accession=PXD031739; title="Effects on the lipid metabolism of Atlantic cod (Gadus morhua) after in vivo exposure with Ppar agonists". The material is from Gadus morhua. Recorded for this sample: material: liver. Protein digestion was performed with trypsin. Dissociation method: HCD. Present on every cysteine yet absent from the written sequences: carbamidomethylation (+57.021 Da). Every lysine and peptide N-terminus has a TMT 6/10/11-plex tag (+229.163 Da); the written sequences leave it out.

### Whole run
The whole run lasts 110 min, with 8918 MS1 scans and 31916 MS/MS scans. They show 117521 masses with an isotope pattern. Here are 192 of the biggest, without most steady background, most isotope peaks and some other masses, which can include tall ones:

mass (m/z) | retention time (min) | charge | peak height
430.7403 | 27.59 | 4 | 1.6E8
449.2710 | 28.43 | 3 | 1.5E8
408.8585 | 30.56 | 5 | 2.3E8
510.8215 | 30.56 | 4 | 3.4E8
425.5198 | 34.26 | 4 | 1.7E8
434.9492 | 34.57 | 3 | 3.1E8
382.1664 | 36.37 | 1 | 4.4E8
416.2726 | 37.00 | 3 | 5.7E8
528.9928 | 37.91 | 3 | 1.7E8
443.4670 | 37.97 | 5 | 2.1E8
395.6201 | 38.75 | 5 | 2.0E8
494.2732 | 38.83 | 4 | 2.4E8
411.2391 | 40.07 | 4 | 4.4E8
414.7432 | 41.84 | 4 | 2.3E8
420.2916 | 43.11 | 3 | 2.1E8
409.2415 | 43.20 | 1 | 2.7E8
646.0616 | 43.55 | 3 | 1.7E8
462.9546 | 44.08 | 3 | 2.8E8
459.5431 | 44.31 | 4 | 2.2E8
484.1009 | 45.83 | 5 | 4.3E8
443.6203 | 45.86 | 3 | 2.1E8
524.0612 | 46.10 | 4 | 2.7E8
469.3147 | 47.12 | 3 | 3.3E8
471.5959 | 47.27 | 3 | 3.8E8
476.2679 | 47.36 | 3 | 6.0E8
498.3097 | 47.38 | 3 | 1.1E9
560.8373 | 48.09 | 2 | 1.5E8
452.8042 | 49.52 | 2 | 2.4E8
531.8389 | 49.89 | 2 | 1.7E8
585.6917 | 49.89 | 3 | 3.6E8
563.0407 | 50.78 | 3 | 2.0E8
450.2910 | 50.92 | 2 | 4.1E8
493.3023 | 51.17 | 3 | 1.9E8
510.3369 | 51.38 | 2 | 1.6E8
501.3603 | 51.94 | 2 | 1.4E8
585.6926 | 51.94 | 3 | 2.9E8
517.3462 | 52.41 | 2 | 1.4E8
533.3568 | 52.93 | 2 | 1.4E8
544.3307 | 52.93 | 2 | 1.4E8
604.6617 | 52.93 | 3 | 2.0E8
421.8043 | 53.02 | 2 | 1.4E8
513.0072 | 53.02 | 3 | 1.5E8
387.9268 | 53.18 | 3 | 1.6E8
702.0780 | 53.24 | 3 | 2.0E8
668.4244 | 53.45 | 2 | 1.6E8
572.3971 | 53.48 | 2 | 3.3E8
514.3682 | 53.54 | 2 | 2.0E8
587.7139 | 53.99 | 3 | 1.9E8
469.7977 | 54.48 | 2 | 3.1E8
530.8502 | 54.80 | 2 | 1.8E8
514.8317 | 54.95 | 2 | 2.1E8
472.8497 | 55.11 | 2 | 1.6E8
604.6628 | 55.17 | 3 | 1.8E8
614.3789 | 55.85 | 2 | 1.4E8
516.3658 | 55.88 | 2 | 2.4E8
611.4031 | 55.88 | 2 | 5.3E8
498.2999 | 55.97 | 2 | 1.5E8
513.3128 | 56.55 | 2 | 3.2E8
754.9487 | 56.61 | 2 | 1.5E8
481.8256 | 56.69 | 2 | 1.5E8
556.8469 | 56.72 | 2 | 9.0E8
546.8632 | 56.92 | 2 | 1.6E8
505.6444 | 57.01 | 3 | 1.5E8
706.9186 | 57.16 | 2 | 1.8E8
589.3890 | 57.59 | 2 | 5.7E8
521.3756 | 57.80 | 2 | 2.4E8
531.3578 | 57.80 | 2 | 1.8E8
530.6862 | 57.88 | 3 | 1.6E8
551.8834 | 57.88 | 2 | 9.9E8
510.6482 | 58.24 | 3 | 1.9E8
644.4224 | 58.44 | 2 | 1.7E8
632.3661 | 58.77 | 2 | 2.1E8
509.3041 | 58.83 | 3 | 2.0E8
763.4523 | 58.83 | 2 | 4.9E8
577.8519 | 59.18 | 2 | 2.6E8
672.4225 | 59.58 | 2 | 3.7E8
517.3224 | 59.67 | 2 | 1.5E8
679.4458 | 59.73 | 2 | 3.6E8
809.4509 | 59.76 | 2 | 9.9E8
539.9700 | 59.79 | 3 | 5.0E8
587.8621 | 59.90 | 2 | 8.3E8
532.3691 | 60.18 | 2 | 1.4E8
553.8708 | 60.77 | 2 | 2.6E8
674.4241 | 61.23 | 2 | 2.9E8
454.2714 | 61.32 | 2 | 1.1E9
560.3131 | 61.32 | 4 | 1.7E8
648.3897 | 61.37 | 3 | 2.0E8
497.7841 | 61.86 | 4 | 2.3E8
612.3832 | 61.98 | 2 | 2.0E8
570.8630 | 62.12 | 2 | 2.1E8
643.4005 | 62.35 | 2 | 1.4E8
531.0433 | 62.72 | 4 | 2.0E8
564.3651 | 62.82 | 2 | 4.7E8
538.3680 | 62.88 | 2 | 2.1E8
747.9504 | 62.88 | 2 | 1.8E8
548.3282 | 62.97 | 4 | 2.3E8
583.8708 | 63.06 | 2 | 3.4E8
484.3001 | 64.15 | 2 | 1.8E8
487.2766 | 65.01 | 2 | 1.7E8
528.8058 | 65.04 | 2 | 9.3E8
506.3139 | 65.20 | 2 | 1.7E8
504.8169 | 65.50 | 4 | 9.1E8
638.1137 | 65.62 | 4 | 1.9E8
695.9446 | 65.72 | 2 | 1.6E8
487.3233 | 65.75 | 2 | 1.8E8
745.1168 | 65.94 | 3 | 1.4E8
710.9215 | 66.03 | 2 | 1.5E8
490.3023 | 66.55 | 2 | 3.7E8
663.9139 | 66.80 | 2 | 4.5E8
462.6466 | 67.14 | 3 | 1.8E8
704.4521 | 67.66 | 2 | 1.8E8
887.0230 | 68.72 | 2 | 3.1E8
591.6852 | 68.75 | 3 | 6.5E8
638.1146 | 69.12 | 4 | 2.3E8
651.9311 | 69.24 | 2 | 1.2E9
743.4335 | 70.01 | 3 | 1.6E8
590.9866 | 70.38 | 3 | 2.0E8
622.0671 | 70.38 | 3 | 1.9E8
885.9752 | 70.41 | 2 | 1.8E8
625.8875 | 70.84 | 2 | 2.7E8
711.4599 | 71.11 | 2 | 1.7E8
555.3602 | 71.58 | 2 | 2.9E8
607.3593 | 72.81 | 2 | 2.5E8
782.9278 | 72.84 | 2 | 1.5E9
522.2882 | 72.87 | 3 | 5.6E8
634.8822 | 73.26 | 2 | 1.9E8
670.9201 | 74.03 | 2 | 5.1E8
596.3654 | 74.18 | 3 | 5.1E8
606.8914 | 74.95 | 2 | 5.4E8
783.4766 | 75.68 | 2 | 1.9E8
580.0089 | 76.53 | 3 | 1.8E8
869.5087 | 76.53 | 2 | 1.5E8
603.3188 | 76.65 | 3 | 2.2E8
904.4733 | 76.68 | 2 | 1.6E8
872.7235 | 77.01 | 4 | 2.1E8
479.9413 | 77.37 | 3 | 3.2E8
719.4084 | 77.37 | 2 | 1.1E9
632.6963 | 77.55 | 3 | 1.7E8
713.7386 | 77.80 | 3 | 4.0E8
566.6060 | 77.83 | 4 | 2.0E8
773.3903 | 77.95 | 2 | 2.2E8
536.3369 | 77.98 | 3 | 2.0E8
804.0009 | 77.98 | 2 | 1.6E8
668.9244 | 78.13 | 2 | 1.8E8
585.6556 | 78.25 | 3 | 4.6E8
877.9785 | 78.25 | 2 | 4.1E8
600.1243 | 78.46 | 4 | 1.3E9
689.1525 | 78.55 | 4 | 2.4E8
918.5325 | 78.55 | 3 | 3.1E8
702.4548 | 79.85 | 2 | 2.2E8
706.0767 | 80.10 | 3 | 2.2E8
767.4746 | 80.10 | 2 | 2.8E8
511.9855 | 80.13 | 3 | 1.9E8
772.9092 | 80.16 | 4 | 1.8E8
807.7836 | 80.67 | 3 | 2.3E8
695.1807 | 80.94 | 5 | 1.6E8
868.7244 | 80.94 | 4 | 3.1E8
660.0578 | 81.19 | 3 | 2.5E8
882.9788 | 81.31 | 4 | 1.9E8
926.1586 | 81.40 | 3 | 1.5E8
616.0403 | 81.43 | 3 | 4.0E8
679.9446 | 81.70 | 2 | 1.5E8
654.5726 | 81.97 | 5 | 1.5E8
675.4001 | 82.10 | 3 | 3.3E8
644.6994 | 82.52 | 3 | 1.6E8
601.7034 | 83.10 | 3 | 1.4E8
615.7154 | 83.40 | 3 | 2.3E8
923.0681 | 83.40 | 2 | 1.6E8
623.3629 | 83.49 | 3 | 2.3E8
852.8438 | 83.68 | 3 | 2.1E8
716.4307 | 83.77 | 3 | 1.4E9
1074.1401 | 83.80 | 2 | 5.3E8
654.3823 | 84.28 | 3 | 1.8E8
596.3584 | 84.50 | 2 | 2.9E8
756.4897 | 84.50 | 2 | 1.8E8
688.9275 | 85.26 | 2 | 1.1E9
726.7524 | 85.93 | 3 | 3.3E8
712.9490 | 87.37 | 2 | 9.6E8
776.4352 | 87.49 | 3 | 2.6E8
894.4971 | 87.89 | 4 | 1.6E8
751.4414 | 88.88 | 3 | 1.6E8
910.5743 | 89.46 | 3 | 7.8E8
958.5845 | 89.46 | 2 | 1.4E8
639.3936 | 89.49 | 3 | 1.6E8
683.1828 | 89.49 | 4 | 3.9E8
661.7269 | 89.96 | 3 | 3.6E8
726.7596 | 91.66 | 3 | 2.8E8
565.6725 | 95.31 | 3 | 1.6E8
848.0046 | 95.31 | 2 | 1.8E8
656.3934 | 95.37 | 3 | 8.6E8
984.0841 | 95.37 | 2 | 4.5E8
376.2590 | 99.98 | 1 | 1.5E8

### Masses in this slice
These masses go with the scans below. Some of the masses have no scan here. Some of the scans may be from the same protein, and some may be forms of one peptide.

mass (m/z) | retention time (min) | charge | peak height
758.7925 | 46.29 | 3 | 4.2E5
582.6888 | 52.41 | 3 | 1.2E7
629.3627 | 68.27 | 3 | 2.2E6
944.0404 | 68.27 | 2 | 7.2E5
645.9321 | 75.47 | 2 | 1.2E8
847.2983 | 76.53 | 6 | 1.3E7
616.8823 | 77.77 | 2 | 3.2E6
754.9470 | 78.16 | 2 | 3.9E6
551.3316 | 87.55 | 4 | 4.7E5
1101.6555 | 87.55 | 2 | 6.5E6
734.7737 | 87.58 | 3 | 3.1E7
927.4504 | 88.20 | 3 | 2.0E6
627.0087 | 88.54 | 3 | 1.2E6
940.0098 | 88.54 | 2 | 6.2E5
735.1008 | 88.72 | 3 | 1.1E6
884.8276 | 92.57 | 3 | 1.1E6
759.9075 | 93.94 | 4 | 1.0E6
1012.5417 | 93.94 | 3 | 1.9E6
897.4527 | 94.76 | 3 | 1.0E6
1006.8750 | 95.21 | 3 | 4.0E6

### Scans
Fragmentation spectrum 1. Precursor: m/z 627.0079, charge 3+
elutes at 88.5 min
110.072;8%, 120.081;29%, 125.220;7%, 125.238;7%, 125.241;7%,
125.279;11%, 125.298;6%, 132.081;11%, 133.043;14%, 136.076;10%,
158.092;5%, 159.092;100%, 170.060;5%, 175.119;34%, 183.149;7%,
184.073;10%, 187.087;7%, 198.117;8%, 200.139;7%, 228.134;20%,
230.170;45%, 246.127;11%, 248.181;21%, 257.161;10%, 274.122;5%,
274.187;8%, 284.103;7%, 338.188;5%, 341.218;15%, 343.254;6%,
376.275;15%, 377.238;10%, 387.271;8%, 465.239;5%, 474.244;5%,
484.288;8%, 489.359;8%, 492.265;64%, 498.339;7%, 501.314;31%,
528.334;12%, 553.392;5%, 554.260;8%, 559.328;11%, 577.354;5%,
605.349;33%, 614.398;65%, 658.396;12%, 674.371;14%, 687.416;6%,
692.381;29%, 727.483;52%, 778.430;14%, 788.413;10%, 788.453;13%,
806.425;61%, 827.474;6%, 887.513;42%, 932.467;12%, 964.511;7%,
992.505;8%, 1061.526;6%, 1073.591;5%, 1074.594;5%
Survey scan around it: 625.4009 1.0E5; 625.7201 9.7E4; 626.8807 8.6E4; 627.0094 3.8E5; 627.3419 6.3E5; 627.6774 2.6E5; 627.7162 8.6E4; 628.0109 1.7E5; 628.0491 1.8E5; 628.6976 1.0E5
Peak annotations: 120.08 -> imm. F; 133.04 -> imm. C(cam); 158.09 -> y1-NH3; 159.09 -> imm. W; 175.12 -> y1; 200.14 -> internal-LN-CO; 228.13 -> internal-LN; 230.17 -> intact tag; 246.13 -> internal-CI-CO; 257.16 -> y2-NH3; 274.12 -> internal-CI; 274.19 -> y2; 341.22 -> internal-ILN; 377.24 -> b1; 387.27 -> y3; 484.29 -> y4-NH3; 492.27 -> b2; 501.31 -> y4; 577.35 -> a3; 605.35 -> b3; 614.40 -> y5; 674.37 -> b4-H2O; 692.38 -> b4; 727.48 -> y6; 778.43 -> a5; 788.41 -> b5-H2O; 806.43 -> b5; 887.51 -> y7; 964.51 -> a6; 992.51 -> b6; 1073.59 -> y8; 1074.59 -> y8 M+1
Shortlist:
#1 FDISNWCILNIVR (confidence 0.99)

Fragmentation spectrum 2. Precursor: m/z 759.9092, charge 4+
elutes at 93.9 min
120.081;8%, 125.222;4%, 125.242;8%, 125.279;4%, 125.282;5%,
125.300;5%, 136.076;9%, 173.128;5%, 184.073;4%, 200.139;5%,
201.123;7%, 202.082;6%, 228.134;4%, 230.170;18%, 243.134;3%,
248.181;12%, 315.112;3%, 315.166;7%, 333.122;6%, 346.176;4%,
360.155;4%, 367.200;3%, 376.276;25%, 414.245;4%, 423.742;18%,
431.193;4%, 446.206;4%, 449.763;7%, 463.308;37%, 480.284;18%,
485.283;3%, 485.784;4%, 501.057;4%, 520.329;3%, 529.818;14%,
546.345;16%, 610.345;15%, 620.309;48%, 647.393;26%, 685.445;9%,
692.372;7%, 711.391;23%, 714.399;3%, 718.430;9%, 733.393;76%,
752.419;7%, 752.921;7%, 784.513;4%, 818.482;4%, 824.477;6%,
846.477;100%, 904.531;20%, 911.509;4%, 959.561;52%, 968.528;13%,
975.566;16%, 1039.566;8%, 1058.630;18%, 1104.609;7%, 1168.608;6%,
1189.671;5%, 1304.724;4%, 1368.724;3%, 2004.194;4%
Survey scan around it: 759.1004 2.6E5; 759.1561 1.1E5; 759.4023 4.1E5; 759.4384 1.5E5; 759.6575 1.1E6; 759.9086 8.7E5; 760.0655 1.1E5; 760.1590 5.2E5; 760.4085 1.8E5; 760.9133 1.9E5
Peak annotations: 136.08 -> imm. Y; 173.13 -> internal-SL-CO; 184.07 -> internal-SN-H2O; 200.14 -> internal-NL-CO; 201.12 -> internal-SL; 202.08 -> internal-SN; 228.13 -> internal-NL; 230.17 -> intact tag; 243.13 -> internal-LE; 315.11 -> internal-MSN-H2O; 315.17 -> internal-SNL; 333.12 -> internal-MSN; 376.28 -> y1; 446.21 -> internal-MSNL; 463.31 -> y2; 546.35 -> y3-CH4SO; 610.35 -> y3; 620.31 -> b4; 647.39 -> y4-CH4SO; 711.39 -> y4; 733.39 -> b5; 818.48 -> a6; 824.48 -> y5; 846.48 -> b6; 904.53 -> y7-CH4SO; 911.51 -> y6; 959.56 -> b7; 968.53 -> y7; 975.57 -> y8-CH4SO; 1039.57 -> y8; 1058.63 -> b8; 1104.61 -> y9-CH4SO; 1168.61 -> y9; 1189.67 -> b9; 1304.72 -> y11-CH4SO; 1368.72 -> y11
Shortlist:
#1 TSSDLLLVMSNLYSLEAGSLTM(ox)SK at M+2 (confidence 0.98)

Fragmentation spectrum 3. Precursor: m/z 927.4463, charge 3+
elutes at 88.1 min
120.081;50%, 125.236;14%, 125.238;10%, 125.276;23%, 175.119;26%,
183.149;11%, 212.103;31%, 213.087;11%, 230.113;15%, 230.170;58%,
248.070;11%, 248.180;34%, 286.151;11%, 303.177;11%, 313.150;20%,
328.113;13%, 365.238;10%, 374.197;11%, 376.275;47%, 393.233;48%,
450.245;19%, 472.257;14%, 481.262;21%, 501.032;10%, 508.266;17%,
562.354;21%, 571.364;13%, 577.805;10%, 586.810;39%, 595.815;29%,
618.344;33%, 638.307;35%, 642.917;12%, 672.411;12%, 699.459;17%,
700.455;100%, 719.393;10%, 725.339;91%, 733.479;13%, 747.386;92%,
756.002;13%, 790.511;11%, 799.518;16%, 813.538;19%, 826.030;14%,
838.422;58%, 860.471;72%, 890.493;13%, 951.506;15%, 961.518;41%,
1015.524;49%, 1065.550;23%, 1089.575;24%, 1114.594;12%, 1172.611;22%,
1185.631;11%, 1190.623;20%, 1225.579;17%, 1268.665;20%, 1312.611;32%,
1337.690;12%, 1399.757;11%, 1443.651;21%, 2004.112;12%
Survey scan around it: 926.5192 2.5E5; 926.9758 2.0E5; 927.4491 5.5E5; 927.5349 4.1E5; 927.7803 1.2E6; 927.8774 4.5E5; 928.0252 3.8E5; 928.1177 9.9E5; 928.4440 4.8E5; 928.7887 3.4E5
Peak annotations: 120.08 -> imm. F; 175.12 -> y1; 212.10 -> internal-TQ-H2O; 230.11 -> internal-TQ; 230.17 -> intact tag; 248.07 -> internal-SC; 286.15 -> y2-NH3; 303.18 -> y2; 365.24 -> a1; 393.23 -> b1; 450.25 -> y3; 618.34 -> b3; 638.31 -> y5; 719.39 -> a4; 725.34 -> y6; 747.39 -> b4; 838.42 -> y7; 860.47 -> b5; 951.51 -> y8; 961.52 -> b6; 1065.55 -> y9; 1089.58 -> b7; 1172.61 -> b8-H2O; 1190.62 -> b8; 1225.58 -> y10; 1312.61 -> y11; 1337.69 -> b9; 1443.65 -> y12
Shortlist:
#1 YPQELTQTFMSCNLISGMFQR (confidence 0.90)

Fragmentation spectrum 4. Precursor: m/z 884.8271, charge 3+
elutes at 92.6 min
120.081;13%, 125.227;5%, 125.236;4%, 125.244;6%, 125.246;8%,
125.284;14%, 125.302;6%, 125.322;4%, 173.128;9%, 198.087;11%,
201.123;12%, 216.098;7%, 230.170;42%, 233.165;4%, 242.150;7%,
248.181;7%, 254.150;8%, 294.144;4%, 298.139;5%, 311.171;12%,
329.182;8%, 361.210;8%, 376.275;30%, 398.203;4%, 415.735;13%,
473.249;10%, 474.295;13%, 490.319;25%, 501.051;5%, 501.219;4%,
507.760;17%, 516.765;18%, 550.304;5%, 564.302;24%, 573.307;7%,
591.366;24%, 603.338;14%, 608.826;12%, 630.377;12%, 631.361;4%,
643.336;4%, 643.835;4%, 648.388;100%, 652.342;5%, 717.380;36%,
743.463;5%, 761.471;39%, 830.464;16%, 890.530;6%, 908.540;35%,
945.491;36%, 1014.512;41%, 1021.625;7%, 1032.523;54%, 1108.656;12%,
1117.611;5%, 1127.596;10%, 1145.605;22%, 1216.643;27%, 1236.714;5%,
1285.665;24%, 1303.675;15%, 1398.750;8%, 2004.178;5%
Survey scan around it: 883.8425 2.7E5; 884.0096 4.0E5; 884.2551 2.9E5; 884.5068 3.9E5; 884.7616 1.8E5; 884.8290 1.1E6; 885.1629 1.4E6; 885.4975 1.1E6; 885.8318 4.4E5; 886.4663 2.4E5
Peak annotations: 120.08 -> imm. F; 173.13 -> internal-SL-CO; 198.09 -> internal-QS-H2O; 201.12 -> internal-SL; 216.10 -> internal-QS; 230.17 -> intact tag; 242.15 -> internal-LQ; 311.17 -> internal-SLQ-H2O; 329.18 -> internal-SLQ; 361.21 -> b1; 376.28 -> y1; 474.30 -> b2; 490.32 -> y2; 591.37 -> y3; 603.34 -> b3; 630.38 -> y4-H2O; 631.36 -> y4-NH3; 648.39 -> y4; 717.38 -> b4; 743.46 -> y5-H2O; 761.47 -> y5; 830.46 -> b5; 890.53 -> y6-H2O; 908.54 -> y6; 945.49 -> b6; 1014.51 -> b7-H2O; 1021.63 -> y7; 1032.52 -> b7; 1108.66 -> y8; 1117.61 -> a8; 1127.60 -> b8-H2O; 1145.61 -> b8; 1216.64 -> b9; 1236.71 -> y9; 1285.67 -> b10-H2O; 1303.68 -> b10; 1398.75 -> b11-H2O
Shortlist:
#1 MIENLDSLASLQSLFLGTNK (confidence 0.99)

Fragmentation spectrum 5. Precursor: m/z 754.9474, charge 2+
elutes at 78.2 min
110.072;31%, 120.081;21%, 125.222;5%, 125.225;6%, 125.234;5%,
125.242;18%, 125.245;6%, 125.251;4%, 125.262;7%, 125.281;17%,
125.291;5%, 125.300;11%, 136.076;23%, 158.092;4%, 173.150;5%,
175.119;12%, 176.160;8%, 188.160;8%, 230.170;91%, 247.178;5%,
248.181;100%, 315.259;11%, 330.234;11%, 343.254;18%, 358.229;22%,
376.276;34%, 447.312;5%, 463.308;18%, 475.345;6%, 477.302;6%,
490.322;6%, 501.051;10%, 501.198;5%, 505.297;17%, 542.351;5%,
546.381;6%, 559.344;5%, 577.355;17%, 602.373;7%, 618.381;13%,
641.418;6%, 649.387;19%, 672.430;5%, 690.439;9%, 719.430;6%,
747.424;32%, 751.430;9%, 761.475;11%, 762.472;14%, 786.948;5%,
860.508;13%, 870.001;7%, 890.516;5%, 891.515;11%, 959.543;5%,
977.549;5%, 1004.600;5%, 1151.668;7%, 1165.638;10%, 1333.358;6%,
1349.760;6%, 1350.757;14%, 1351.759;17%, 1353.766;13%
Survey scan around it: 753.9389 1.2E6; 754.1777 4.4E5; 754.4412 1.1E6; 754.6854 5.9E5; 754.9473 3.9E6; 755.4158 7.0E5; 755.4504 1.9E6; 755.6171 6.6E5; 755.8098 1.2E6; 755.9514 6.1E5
Peak annotations: 120.08 -> imm. F; 230.17 -> intact tag; 330.23 -> a1; 358.23 -> b1; 376.28 -> y1; 463.31 -> y2; 477.30 -> a2; 505.30 -> b2; 618.38 -> b3; 649.39 -> y3; 719.43 -> a4; 747.42 -> b4; 762.47 -> y4; 860.51 -> b5; 891.52 -> y5; 1004.60 -> y6; 1151.67 -> y7
Shortlist:
#1 QFLEIWSK (confidence 0.99)

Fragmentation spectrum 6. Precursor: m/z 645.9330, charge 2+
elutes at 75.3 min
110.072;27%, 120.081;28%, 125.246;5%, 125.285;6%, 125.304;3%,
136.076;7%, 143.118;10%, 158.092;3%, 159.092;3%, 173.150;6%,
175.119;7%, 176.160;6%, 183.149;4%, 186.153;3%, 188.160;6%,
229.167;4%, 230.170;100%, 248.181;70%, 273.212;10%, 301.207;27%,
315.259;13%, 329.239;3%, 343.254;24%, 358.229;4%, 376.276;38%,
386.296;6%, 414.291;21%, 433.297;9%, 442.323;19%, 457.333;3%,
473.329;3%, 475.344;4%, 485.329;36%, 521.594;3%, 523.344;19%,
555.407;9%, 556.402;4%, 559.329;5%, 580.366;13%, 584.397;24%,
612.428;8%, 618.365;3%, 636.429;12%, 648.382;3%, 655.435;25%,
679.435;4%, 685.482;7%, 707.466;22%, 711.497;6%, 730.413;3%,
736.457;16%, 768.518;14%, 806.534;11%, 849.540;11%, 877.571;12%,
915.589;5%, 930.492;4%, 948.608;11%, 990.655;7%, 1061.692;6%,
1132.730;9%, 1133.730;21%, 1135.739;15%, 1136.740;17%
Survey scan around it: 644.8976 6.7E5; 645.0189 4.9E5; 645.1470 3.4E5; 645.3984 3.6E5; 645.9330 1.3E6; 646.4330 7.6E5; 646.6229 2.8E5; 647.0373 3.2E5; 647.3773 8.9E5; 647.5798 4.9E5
Peak annotations: 120.08 -> imm. F; 230.17 -> intact tag; 273.21 -> a1; 301.21 -> b1; 376.28 -> y1; 386.30 -> a2; 414.29 -> b2; 457.33 -> a3; 485.33 -> b3; 523.34 -> y2; 556.40 -> a4; 584.40 -> b4; 636.43 -> y3; 655.44 -> b5; 707.47 -> y4; 768.52 -> b6; 806.53 -> y5; 877.57 -> y6; 915.59 -> b7; 990.66 -> y7
Shortlist:
#1 ALAVALFK (confidence 0.99)
Likely interfering peptide: IVIGVFGK (2+), giving 433.30 -> y2; 442.32 -> b2; 555.41 -> b3; 580.37 -> y3; 612.43 -> b4; 679.44 -> y4; 711.50 -> b5; 736.46 -> y5; 849.54 -> y6; 948.61 -> y7

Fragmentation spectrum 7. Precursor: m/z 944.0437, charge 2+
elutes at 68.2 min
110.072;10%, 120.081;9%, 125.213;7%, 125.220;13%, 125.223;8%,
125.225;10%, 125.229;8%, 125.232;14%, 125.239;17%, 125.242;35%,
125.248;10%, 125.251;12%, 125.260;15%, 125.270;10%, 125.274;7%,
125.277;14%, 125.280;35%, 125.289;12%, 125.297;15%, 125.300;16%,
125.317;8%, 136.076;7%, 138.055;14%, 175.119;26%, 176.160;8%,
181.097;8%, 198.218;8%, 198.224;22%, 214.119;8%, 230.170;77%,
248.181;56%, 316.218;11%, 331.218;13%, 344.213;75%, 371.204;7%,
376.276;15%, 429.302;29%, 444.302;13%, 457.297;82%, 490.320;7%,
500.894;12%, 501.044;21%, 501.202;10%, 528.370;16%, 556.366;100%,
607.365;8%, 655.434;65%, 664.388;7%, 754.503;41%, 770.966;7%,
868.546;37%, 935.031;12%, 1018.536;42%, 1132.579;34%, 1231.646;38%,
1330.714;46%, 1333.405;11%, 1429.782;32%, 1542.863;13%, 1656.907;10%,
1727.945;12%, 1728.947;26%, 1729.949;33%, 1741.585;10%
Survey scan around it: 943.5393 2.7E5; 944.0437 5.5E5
Peak annotations: 175.12 -> y1; 214.12 -> internal-VN; 230.17 -> intact tag; 316.22 -> a1; 344.21 -> b1; 371.20 -> y3-NH3; 429.30 -> a2; 457.30 -> b2; 528.37 -> a3; 556.37 -> b3; 655.43 -> b4; 754.50 -> b5; 868.55 -> b6; 935.03 -> precursor-NH3++; 1018.54 -> y9; 1132.58 -> y10; 1231.65 -> y11; 1330.71 -> y12; 1429.78 -> y13; 1542.86 -> y14
Shortlist:
#1 NLVVVNPTMSTLNVR at M+1 (confidence 0.99)

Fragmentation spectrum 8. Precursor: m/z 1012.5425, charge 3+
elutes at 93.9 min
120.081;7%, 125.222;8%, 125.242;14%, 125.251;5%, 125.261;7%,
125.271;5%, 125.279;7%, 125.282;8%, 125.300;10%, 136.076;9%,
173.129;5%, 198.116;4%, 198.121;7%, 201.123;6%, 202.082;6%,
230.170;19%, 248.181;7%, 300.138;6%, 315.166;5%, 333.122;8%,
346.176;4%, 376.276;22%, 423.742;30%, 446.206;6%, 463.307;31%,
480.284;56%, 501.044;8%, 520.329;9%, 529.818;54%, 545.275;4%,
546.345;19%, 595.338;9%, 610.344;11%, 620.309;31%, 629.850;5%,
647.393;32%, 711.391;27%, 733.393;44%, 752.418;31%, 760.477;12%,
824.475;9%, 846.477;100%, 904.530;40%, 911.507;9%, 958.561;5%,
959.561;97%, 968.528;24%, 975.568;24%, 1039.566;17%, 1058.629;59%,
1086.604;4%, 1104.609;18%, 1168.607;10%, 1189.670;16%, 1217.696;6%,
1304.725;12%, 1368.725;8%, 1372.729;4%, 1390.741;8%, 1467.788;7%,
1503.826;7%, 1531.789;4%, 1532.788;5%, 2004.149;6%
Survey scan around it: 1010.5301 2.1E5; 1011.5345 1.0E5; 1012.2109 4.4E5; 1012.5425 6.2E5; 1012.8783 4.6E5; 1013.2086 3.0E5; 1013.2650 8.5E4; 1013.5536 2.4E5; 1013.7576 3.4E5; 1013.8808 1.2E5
Peak annotations: 136.08 -> imm. Y; 173.13 -> internal-SL-CO; 201.12 -> internal-SL; 202.08 -> internal-SN; 230.17 -> intact tag; 315.17 -> internal-SNL; 333.12 -> internal-MSN; 376.28 -> y1; 446.21 -> internal-MSNL; 463.31 -> y2; 546.35 -> y3-CH4SO; 610.34 -> y3; 620.31 -> b4; 647.39 -> y4-CH4SO; 711.39 -> y4; 733.39 -> b5; 760.48 -> y5-CH4SO; 824.48 -> y5; 846.48 -> b6; 904.53 -> y7-CH4SO; 911.51 -> y6; 959.56 -> b7; 968.53 -> y7; 975.57 -> y8-CH4SO; 1039.57 -> y8; 1058.63 -> b8; 1104.61 -> y9-CH4SO; 1168.61 -> y9; 1189.67 -> b9; 1217.70 -> y10-CH4SO; 1304.73 -> y11-CH4SO; 1368.73 -> y11; 1372.73 -> b11-H2O; 1390.74 -> b11; 1467.79 -> y12-CH4SO; 1503.83 -> b12; 1531.79 -> y12; 1532.79 -> y12 M+1
Shortlist:
#1 TSSDLLLVMSNLYSLEAGSLTM(ox)SK at M+1 (confidence 0.99)

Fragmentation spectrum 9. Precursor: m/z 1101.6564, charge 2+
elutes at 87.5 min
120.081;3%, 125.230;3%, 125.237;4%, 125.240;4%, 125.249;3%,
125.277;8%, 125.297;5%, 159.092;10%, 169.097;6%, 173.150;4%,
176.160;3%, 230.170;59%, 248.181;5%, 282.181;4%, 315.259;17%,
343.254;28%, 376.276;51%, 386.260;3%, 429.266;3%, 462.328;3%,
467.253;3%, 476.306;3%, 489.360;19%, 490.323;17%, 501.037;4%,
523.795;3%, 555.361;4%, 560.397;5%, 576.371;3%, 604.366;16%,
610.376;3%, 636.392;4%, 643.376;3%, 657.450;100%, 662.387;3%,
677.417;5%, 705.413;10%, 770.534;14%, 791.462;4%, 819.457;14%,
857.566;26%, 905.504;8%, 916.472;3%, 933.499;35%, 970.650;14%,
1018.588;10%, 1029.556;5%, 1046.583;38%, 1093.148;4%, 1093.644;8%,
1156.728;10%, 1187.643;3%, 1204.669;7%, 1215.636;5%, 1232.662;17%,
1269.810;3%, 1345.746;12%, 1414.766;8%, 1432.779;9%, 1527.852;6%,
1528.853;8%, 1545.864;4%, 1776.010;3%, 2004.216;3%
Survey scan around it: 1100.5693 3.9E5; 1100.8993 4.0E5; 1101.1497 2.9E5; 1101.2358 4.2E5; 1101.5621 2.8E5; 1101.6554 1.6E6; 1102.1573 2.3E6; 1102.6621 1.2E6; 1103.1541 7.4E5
Peak annotations: 120.08 -> imm. F; 159.09 -> imm. W; 169.10 -> internal-PA; 230.17 -> intact tag; 282.18 -> internal-LPA; 315.26 -> a1; 343.25 -> b1; 376.28 -> y1; 462.33 -> a2; 489.36 -> y2; 490.32 -> b2; 560.40 -> y3; 576.37 -> a3; 604.37 -> b3; 657.45 -> y4; 677.42 -> a4; 705.41 -> b4; 770.53 -> y5; 791.46 -> y12-NH3++; 819.46 -> b5; 857.57 -> y6; 905.50 -> a6; 916.47 -> b6-NH3; 933.50 -> b6; 970.65 -> y7; 1018.59 -> a7; 1029.56 -> b7-NH3; 1046.58 -> b7; 1093.15 -> precursor-NH3++; 1093.64 -> precursor-NH3++ M+1; 1156.73 -> y8; 1204.67 -> a8; 1215.64 -> b8-NH3; 1232.66 -> b8; 1269.81 -> y9; 1345.75 -> b9; 1414.77 -> b10-H2O; 1432.78 -> b10; 1527.85 -> b11-H2O; 1528.85 -> b11-H2O M+1; 1545.86 -> b11
Shortlist:
#1 IFNTNNLWISLPAIK (confidence 0.99)

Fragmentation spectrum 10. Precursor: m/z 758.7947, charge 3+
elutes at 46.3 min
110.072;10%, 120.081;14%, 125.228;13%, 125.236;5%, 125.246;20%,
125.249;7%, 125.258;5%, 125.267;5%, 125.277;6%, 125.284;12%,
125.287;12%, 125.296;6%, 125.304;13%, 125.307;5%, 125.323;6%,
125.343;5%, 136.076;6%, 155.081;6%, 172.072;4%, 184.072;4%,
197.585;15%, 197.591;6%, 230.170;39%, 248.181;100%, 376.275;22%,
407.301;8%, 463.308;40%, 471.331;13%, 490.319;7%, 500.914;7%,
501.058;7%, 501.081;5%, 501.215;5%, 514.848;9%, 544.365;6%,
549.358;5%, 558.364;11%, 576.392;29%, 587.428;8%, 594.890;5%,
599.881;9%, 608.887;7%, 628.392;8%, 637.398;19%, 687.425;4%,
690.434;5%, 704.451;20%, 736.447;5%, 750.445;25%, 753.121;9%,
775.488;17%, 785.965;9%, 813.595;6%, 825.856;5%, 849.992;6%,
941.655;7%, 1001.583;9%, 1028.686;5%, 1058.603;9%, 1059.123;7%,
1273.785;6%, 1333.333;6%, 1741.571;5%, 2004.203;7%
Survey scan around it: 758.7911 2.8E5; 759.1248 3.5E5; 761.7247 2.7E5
Peak annotations: 155.08 -> internal-GP; 230.17 -> intact tag; 376.28 -> y1; 407.30 -> b3++; 463.31 -> y2; 471.33 -> b4++; 514.85 -> b5++; 549.36 -> b6-H2O++; 558.36 -> b6++; 576.39 -> y3; 587.43 -> b1; 599.88 -> b7-H2O++; 608.89 -> b7++; 628.39 -> b8-H2O++; 637.40 -> b8++; 687.43 -> y4-NH3; 704.45 -> y4; 750.45 -> b10++; 753.12 -> precursor-NH3+++; 775.49 -> y5; 785.97 -> b11++; 813.60 -> b3; 849.99 -> b12++; 941.66 -> b4; 1001.58 -> y7; 1028.69 -> b5; 1058.60 -> y8; 1273.79 -> b8
Shortlist:
#1 KLLQSSTGPEAQISK (confidence 0.99)

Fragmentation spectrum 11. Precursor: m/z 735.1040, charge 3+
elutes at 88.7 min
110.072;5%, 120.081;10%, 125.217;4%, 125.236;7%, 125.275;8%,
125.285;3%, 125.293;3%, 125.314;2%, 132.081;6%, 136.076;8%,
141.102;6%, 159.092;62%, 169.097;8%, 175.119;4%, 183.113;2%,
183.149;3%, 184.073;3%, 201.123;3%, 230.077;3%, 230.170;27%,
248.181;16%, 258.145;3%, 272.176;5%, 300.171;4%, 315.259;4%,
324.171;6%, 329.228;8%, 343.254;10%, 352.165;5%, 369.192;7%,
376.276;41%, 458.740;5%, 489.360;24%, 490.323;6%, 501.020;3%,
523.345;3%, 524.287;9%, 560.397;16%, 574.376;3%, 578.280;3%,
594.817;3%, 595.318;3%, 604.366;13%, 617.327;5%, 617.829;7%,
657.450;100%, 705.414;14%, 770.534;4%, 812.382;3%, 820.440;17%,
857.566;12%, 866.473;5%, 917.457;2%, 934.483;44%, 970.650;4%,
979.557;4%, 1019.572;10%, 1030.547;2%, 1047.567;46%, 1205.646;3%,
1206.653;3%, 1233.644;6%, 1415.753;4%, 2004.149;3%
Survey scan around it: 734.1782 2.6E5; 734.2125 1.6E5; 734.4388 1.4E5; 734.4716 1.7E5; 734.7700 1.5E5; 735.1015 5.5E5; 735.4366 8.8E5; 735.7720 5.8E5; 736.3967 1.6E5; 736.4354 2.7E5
Relative to scan 9, the neutral mass is about 0.99 Da heavier. Recurring here: scan 9's b4, y1, y2, y3, y4, y5, y6 and y7. Shifted by that mass: scan 9's b5 to 820.44, b6 to 934.48, b7 to 1047.57, b8 to 1233.64.
Peak annotations: 120.08 -> imm. F; 141.10 -> internal-PA-CO; 159.09 -> imm. W; 169.10 -> internal-PA; 183.11 -> internal-IS-H2O; 201.12 -> internal-IS; 230.08 -> internal-N(deam)N; 230.17 -> intact tag; 272.18 -> internal-LW-CO; 300.17 -> internal-LW; 315.26 -> a1; 329.23 -> y4++; 343.25 -> b1; 376.28 -> y1; 489.36 -> y2; 490.32 -> b2; 560.40 -> y3; 604.37 -> b3; 657.45 -> y4; 705.41 -> b4; 770.53 -> y5; 820.44 -> b5; 857.57 -> y6; 917.46 -> b6-NH3; 934.48 -> b6; 970.65 -> y7; 1019.57 -> a7; 1030.55 -> b7-NH3; 1047.57 -> b7; 1205.65 -> a8; 1206.65 -> a8 M+1; 1233.64 -> b8; 1415.75 -> b10-H2O
Shortlist:
#1 IFNTN(deam)NLWISLPAIK (confidence 0.98)

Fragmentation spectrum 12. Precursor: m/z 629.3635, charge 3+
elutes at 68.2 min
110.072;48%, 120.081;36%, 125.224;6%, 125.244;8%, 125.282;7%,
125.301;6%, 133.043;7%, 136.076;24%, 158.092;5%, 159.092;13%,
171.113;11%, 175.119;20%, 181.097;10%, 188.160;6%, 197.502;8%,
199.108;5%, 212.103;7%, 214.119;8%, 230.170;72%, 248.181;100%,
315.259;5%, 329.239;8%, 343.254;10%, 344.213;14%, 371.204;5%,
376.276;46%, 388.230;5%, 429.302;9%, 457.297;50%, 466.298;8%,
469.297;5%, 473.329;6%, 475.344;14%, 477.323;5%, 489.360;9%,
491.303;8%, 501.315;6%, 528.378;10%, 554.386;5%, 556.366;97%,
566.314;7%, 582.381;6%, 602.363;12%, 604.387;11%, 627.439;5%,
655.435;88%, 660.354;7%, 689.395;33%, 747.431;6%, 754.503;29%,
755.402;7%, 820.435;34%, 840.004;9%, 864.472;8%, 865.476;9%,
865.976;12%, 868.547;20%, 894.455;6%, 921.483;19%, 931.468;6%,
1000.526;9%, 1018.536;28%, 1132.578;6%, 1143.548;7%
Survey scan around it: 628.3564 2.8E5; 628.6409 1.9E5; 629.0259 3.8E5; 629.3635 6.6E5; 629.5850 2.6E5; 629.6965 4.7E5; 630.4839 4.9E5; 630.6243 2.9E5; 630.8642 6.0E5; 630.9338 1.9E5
Peak annotations: 158.09 -> y1-NH3; 171.11 -> internal-PT-CO; 175.12 -> y1; 181.10 -> internal-PT-H2O; 199.11 -> internal-PT; 212.10 -> internal-NP; 214.12 -> internal-VN; 230.17 -> intact tag; 344.21 -> b1; 371.20 -> y3-NH3; 388.23 -> y3; 429.30 -> a2; 457.30 -> b2; 501.32 -> y4; 556.37 -> b3; 602.36 -> y5; 627.44 -> a4; 655.44 -> b4; 689.40 -> y6; 754.50 -> b5; 820.44 -> y7; 868.55 -> b6; 921.48 -> y8; 1000.53 -> y9-H2O; 1018.54 -> y9; 1132.58 -> y10
Shortlist:
#1 NLVVVNPTMSTLNVR (confidence 0.99)

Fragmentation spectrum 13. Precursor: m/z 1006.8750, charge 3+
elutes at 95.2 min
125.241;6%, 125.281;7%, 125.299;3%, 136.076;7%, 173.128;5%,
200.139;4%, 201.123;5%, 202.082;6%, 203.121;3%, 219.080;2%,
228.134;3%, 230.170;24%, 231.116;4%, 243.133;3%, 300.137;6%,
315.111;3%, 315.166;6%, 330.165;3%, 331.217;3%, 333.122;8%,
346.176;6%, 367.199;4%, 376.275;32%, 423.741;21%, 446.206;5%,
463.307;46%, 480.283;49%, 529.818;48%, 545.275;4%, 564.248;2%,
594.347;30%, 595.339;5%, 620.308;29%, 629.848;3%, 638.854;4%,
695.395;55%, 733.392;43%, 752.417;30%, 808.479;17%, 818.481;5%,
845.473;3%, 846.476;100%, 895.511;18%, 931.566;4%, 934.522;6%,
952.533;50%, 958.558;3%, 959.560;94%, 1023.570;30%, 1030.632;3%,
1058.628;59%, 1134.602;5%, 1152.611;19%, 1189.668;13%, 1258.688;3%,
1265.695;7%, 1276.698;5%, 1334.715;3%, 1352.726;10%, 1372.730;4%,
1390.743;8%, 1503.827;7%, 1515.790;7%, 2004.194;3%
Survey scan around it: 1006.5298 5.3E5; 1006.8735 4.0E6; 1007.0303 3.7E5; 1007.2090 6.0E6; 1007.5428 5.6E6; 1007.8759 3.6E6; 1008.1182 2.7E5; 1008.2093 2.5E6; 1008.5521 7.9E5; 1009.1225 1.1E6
Peak annotations: 136.08 -> imm. Y; 173.13 -> internal-SL-CO; 200.14 -> internal-NL-CO; 201.12 -> internal-SL; 202.08 -> internal-SN; 203.12 -> internal-VM-CO; 219.08 -> internal-MS; 228.13 -> internal-NL; 230.17 -> intact tag; 231.12 -> internal-VM; 243.13 -> internal-LE; 315.11 -> internal-MSN-H2O; 315.17 -> internal-SNL; 330.17 -> internal-SLE; 331.22 -> b1; 333.12 -> internal-MSN; 376.28 -> y1; 446.21 -> internal-MSNL; 463.31 -> y2; 594.35 -> y3; 620.31 -> b4; 695.40 -> y4; 733.39 -> b5; 808.48 -> y5; 818.48 -> a6; 846.48 -> b6; 895.51 -> y6; 931.57 -> a7; 934.52 -> y7-H2O; 952.53 -> y7; 959.56 -> b7; 1023.57 -> y8; 1030.63 -> a8; 1058.63 -> b8; 1134.60 -> y9-H2O; 1152.61 -> y9; 1189.67 -> b9; 1258.69 -> b10-H2O; 1265.70 -> y10; 1276.70 -> b10; 1334.72 -> y11-H2O; 1352.73 -> y11; 1372.73 -> b11-H2O; 1390.74 -> b11; 1503.83 -> b12; 1515.79 -> y12
Shortlist:
#1 TSSDLLLVMSNLYSLEAGSLTMSK (confidence 0.99)

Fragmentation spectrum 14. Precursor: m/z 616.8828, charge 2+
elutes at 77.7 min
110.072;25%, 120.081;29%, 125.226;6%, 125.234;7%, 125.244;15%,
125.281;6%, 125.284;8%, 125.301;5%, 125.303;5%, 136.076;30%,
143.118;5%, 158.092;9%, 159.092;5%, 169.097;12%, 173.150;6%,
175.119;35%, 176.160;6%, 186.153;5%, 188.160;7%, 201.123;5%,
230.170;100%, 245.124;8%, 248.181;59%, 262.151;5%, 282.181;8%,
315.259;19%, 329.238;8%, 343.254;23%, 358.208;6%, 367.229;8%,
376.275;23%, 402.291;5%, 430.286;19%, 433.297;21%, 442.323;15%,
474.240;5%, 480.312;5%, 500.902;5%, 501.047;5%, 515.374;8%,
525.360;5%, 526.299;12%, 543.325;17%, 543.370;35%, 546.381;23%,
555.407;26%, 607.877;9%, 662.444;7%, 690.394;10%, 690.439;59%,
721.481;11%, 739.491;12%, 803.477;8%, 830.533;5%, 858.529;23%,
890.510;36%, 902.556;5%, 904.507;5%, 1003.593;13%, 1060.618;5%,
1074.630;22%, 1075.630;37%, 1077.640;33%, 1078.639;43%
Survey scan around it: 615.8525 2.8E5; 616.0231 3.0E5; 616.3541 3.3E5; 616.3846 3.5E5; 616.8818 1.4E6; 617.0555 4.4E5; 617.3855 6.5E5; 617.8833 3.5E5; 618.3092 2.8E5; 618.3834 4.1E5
Peak annotations: 120.08 -> imm. F; 158.09 -> y1-NH3; 175.12 -> y1; 230.17 -> intact tag; 245.12 -> y2-NH3; 262.15 -> y2; 282.18 -> internal-PAL; 315.26 -> a1; 343.25 -> b1; 358.21 -> y3-NH3; 402.29 -> a2; 430.29 -> b2; 515.37 -> a3; 525.36 -> b3-H2O; 526.30 -> y5-NH3; 543.33 -> y5; 543.37 -> b3; 607.88 -> precursor-H2O++; 662.44 -> a4; 690.39 -> y6; 690.44 -> b4; 803.48 -> y7; 830.53 -> a6; 858.53 -> b6; 890.51 -> y8
Shortlist:
#1 LSLFPALSR (confidence 0.99)

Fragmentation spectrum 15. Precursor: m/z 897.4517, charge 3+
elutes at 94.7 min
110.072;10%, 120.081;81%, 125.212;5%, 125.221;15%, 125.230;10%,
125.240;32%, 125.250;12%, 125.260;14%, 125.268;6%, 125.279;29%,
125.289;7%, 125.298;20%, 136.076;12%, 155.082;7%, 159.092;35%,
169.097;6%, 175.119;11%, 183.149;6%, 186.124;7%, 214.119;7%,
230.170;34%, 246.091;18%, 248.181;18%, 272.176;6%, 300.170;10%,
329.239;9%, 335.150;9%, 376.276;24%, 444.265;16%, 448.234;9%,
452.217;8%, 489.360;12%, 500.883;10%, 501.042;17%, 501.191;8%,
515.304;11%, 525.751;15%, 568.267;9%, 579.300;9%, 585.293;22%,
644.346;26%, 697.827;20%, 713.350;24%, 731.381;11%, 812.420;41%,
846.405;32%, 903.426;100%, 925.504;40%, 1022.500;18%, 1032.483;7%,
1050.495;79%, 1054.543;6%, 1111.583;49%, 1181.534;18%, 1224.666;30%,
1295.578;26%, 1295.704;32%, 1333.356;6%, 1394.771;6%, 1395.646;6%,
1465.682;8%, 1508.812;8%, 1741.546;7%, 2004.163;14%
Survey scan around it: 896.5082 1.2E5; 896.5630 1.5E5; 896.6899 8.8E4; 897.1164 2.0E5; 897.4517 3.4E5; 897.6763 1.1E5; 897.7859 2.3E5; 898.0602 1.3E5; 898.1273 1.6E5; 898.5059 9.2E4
Peak annotations: 110.07 -> imm. H; 120.08 -> imm. F; 159.09 -> imm. W; 175.12 -> y1; 186.12 -> internal-NV-CO; 214.12 -> internal-NV; 230.17 -> intact tag; 246.09 -> internal-MN; 272.18 -> internal-LW-CO; 300.17 -> internal-LW; 329.24 -> b1; 335.15 -> y2; 444.27 -> b2; 448.23 -> y3; 515.30 -> b3; 568.27 -> y4-NH3; 585.29 -> y4; 644.35 -> b4; 713.35 -> y5; 731.38 -> b5; 812.42 -> y6; 846.41 -> b6; 903.43 -> b7; 925.50 -> y7; 1022.50 -> a8; 1032.48 -> b8-H2O; 1050.50 -> b8; 1111.58 -> y8; 1181.53 -> b9; 1224.67 -> y9; 1295.58 -> b10; 1295.70 -> y10; 1394.77 -> y11; 1465.68 -> b12; 1508.81 -> y12
Shortlist:
#1 VDAESDGFMNVALWLVQHLCR at M+1 (confidence 0.99)

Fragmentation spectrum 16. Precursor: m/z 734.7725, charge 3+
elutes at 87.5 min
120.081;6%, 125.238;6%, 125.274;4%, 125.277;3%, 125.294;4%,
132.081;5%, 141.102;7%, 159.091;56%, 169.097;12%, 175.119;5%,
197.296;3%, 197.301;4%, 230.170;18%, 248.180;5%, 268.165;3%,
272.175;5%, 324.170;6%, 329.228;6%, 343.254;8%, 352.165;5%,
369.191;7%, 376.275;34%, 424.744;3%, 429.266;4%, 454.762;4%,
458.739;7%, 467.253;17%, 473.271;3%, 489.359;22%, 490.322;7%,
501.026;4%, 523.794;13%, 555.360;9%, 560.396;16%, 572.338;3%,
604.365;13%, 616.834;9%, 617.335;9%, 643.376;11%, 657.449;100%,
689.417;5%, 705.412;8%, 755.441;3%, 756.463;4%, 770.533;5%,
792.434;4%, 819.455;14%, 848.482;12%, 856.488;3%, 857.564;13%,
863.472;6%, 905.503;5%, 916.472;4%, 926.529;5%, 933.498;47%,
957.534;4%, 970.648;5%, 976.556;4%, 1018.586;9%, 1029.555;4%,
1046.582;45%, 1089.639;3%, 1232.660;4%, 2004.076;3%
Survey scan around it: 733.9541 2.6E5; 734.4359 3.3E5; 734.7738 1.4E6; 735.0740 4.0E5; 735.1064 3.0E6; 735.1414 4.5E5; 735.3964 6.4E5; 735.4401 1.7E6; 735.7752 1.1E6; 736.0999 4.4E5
Same neutral mass as scan 9, at another charge and at about the same time. Shared peaks include that scan's b8, y1, y2, y3, y4, y5, y6 and y7.
Peak annotations: 120.08 -> imm. F; 141.10 -> internal-PA-CO; 159.09 -> imm. W; 169.10 -> internal-PA; 230.17 -> intact tag; 329.23 -> y4++; 343.25 -> b1; 376.28 -> y1; 489.36 -> y2; 490.32 -> b2; 560.40 -> y3; 604.37 -> b3; 657.45 -> y4; 705.41 -> b4; 770.53 -> y5; 819.46 -> b5; 848.48 -> y13-NH3++; 857.56 -> y6; 905.50 -> a6; 916.47 -> b6-NH3; 933.50 -> b6; 970.65 -> y7; 1018.59 -> a7; 1029.56 -> b7-NH3; 1046.58 -> b7; 1232.66 -> b8
Shortlist:
#1 IFNTNNLWISLPAIK (confidence 0.99)

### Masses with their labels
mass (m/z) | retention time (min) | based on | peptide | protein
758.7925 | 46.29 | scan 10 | KLLQSSTGPEAQISK | UGP2
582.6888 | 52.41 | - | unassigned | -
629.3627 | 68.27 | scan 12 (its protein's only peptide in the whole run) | NLVVVNPTMSTLNVR | COL12A1 (rests on one peptide)
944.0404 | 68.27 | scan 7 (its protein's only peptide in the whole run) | NLVVVNPTMSTLNVR at M+1 | COL12A1 (rests on one peptide)
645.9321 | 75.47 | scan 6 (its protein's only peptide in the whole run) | ALAVALFK | ctsk (rests on one peptide)
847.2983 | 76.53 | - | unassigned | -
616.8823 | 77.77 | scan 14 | LSLFPALSR | apeh
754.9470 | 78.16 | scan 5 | QFLEIWSK | apeh
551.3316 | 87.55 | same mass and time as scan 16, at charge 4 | IFNTNNLWISLPAIK | UGP2
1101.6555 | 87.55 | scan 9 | IFNTNNLWISLPAIK | UGP2
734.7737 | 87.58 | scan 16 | IFNTNNLWISLPAIK | UGP2
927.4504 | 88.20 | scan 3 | YPQELTQTFMSCNLISGMFQR | polr2g
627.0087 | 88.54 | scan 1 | FDISNWCILNIVR | apeh
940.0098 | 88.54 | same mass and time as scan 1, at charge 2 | FDISNWCILNIVR | apeh
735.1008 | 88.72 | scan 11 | IFNTN(deam)NLWISLPAIK | UGP2
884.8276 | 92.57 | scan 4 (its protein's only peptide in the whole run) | MIENLDSLASLQSLFLGTNK | Protein phosphatase 1, regulatory (inhibitor) subunit 7 (A0A8C5F6Y2) (rests on one peptide)
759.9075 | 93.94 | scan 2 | TSSDLLLVMSNLYSLEAGSLTM(ox)SK at M+2 | UGP2
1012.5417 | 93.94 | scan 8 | TSSDLLLVMSNLYSLEAGSLTM(ox)SK at M+1 | UGP2
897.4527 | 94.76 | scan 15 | VDAESDGFMNVALWLVQHLCR at M+1 | apeh
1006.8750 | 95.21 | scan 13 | TSSDLLLVMSNLYSLEAGSLTMSK | UGP2

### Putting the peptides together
- Scans 1, 5, 14 and 15: 4 peptides of Acylamino-acid-releasing enzyme (apeh, A0A8C5F4E7). These scans cover residues 17-25, 114-121, 400-412 and 707-727 of its 727 residues.
- Scans 2, 8, 9, 10, 11, 13 and 16: 3 peptides of UTP--glucose-1-phosphate uridylyltransferase (UGP2, A0A8C5C6W7). These scans cover residues 34-48, 322-336 and 393-416 of its 522 residues.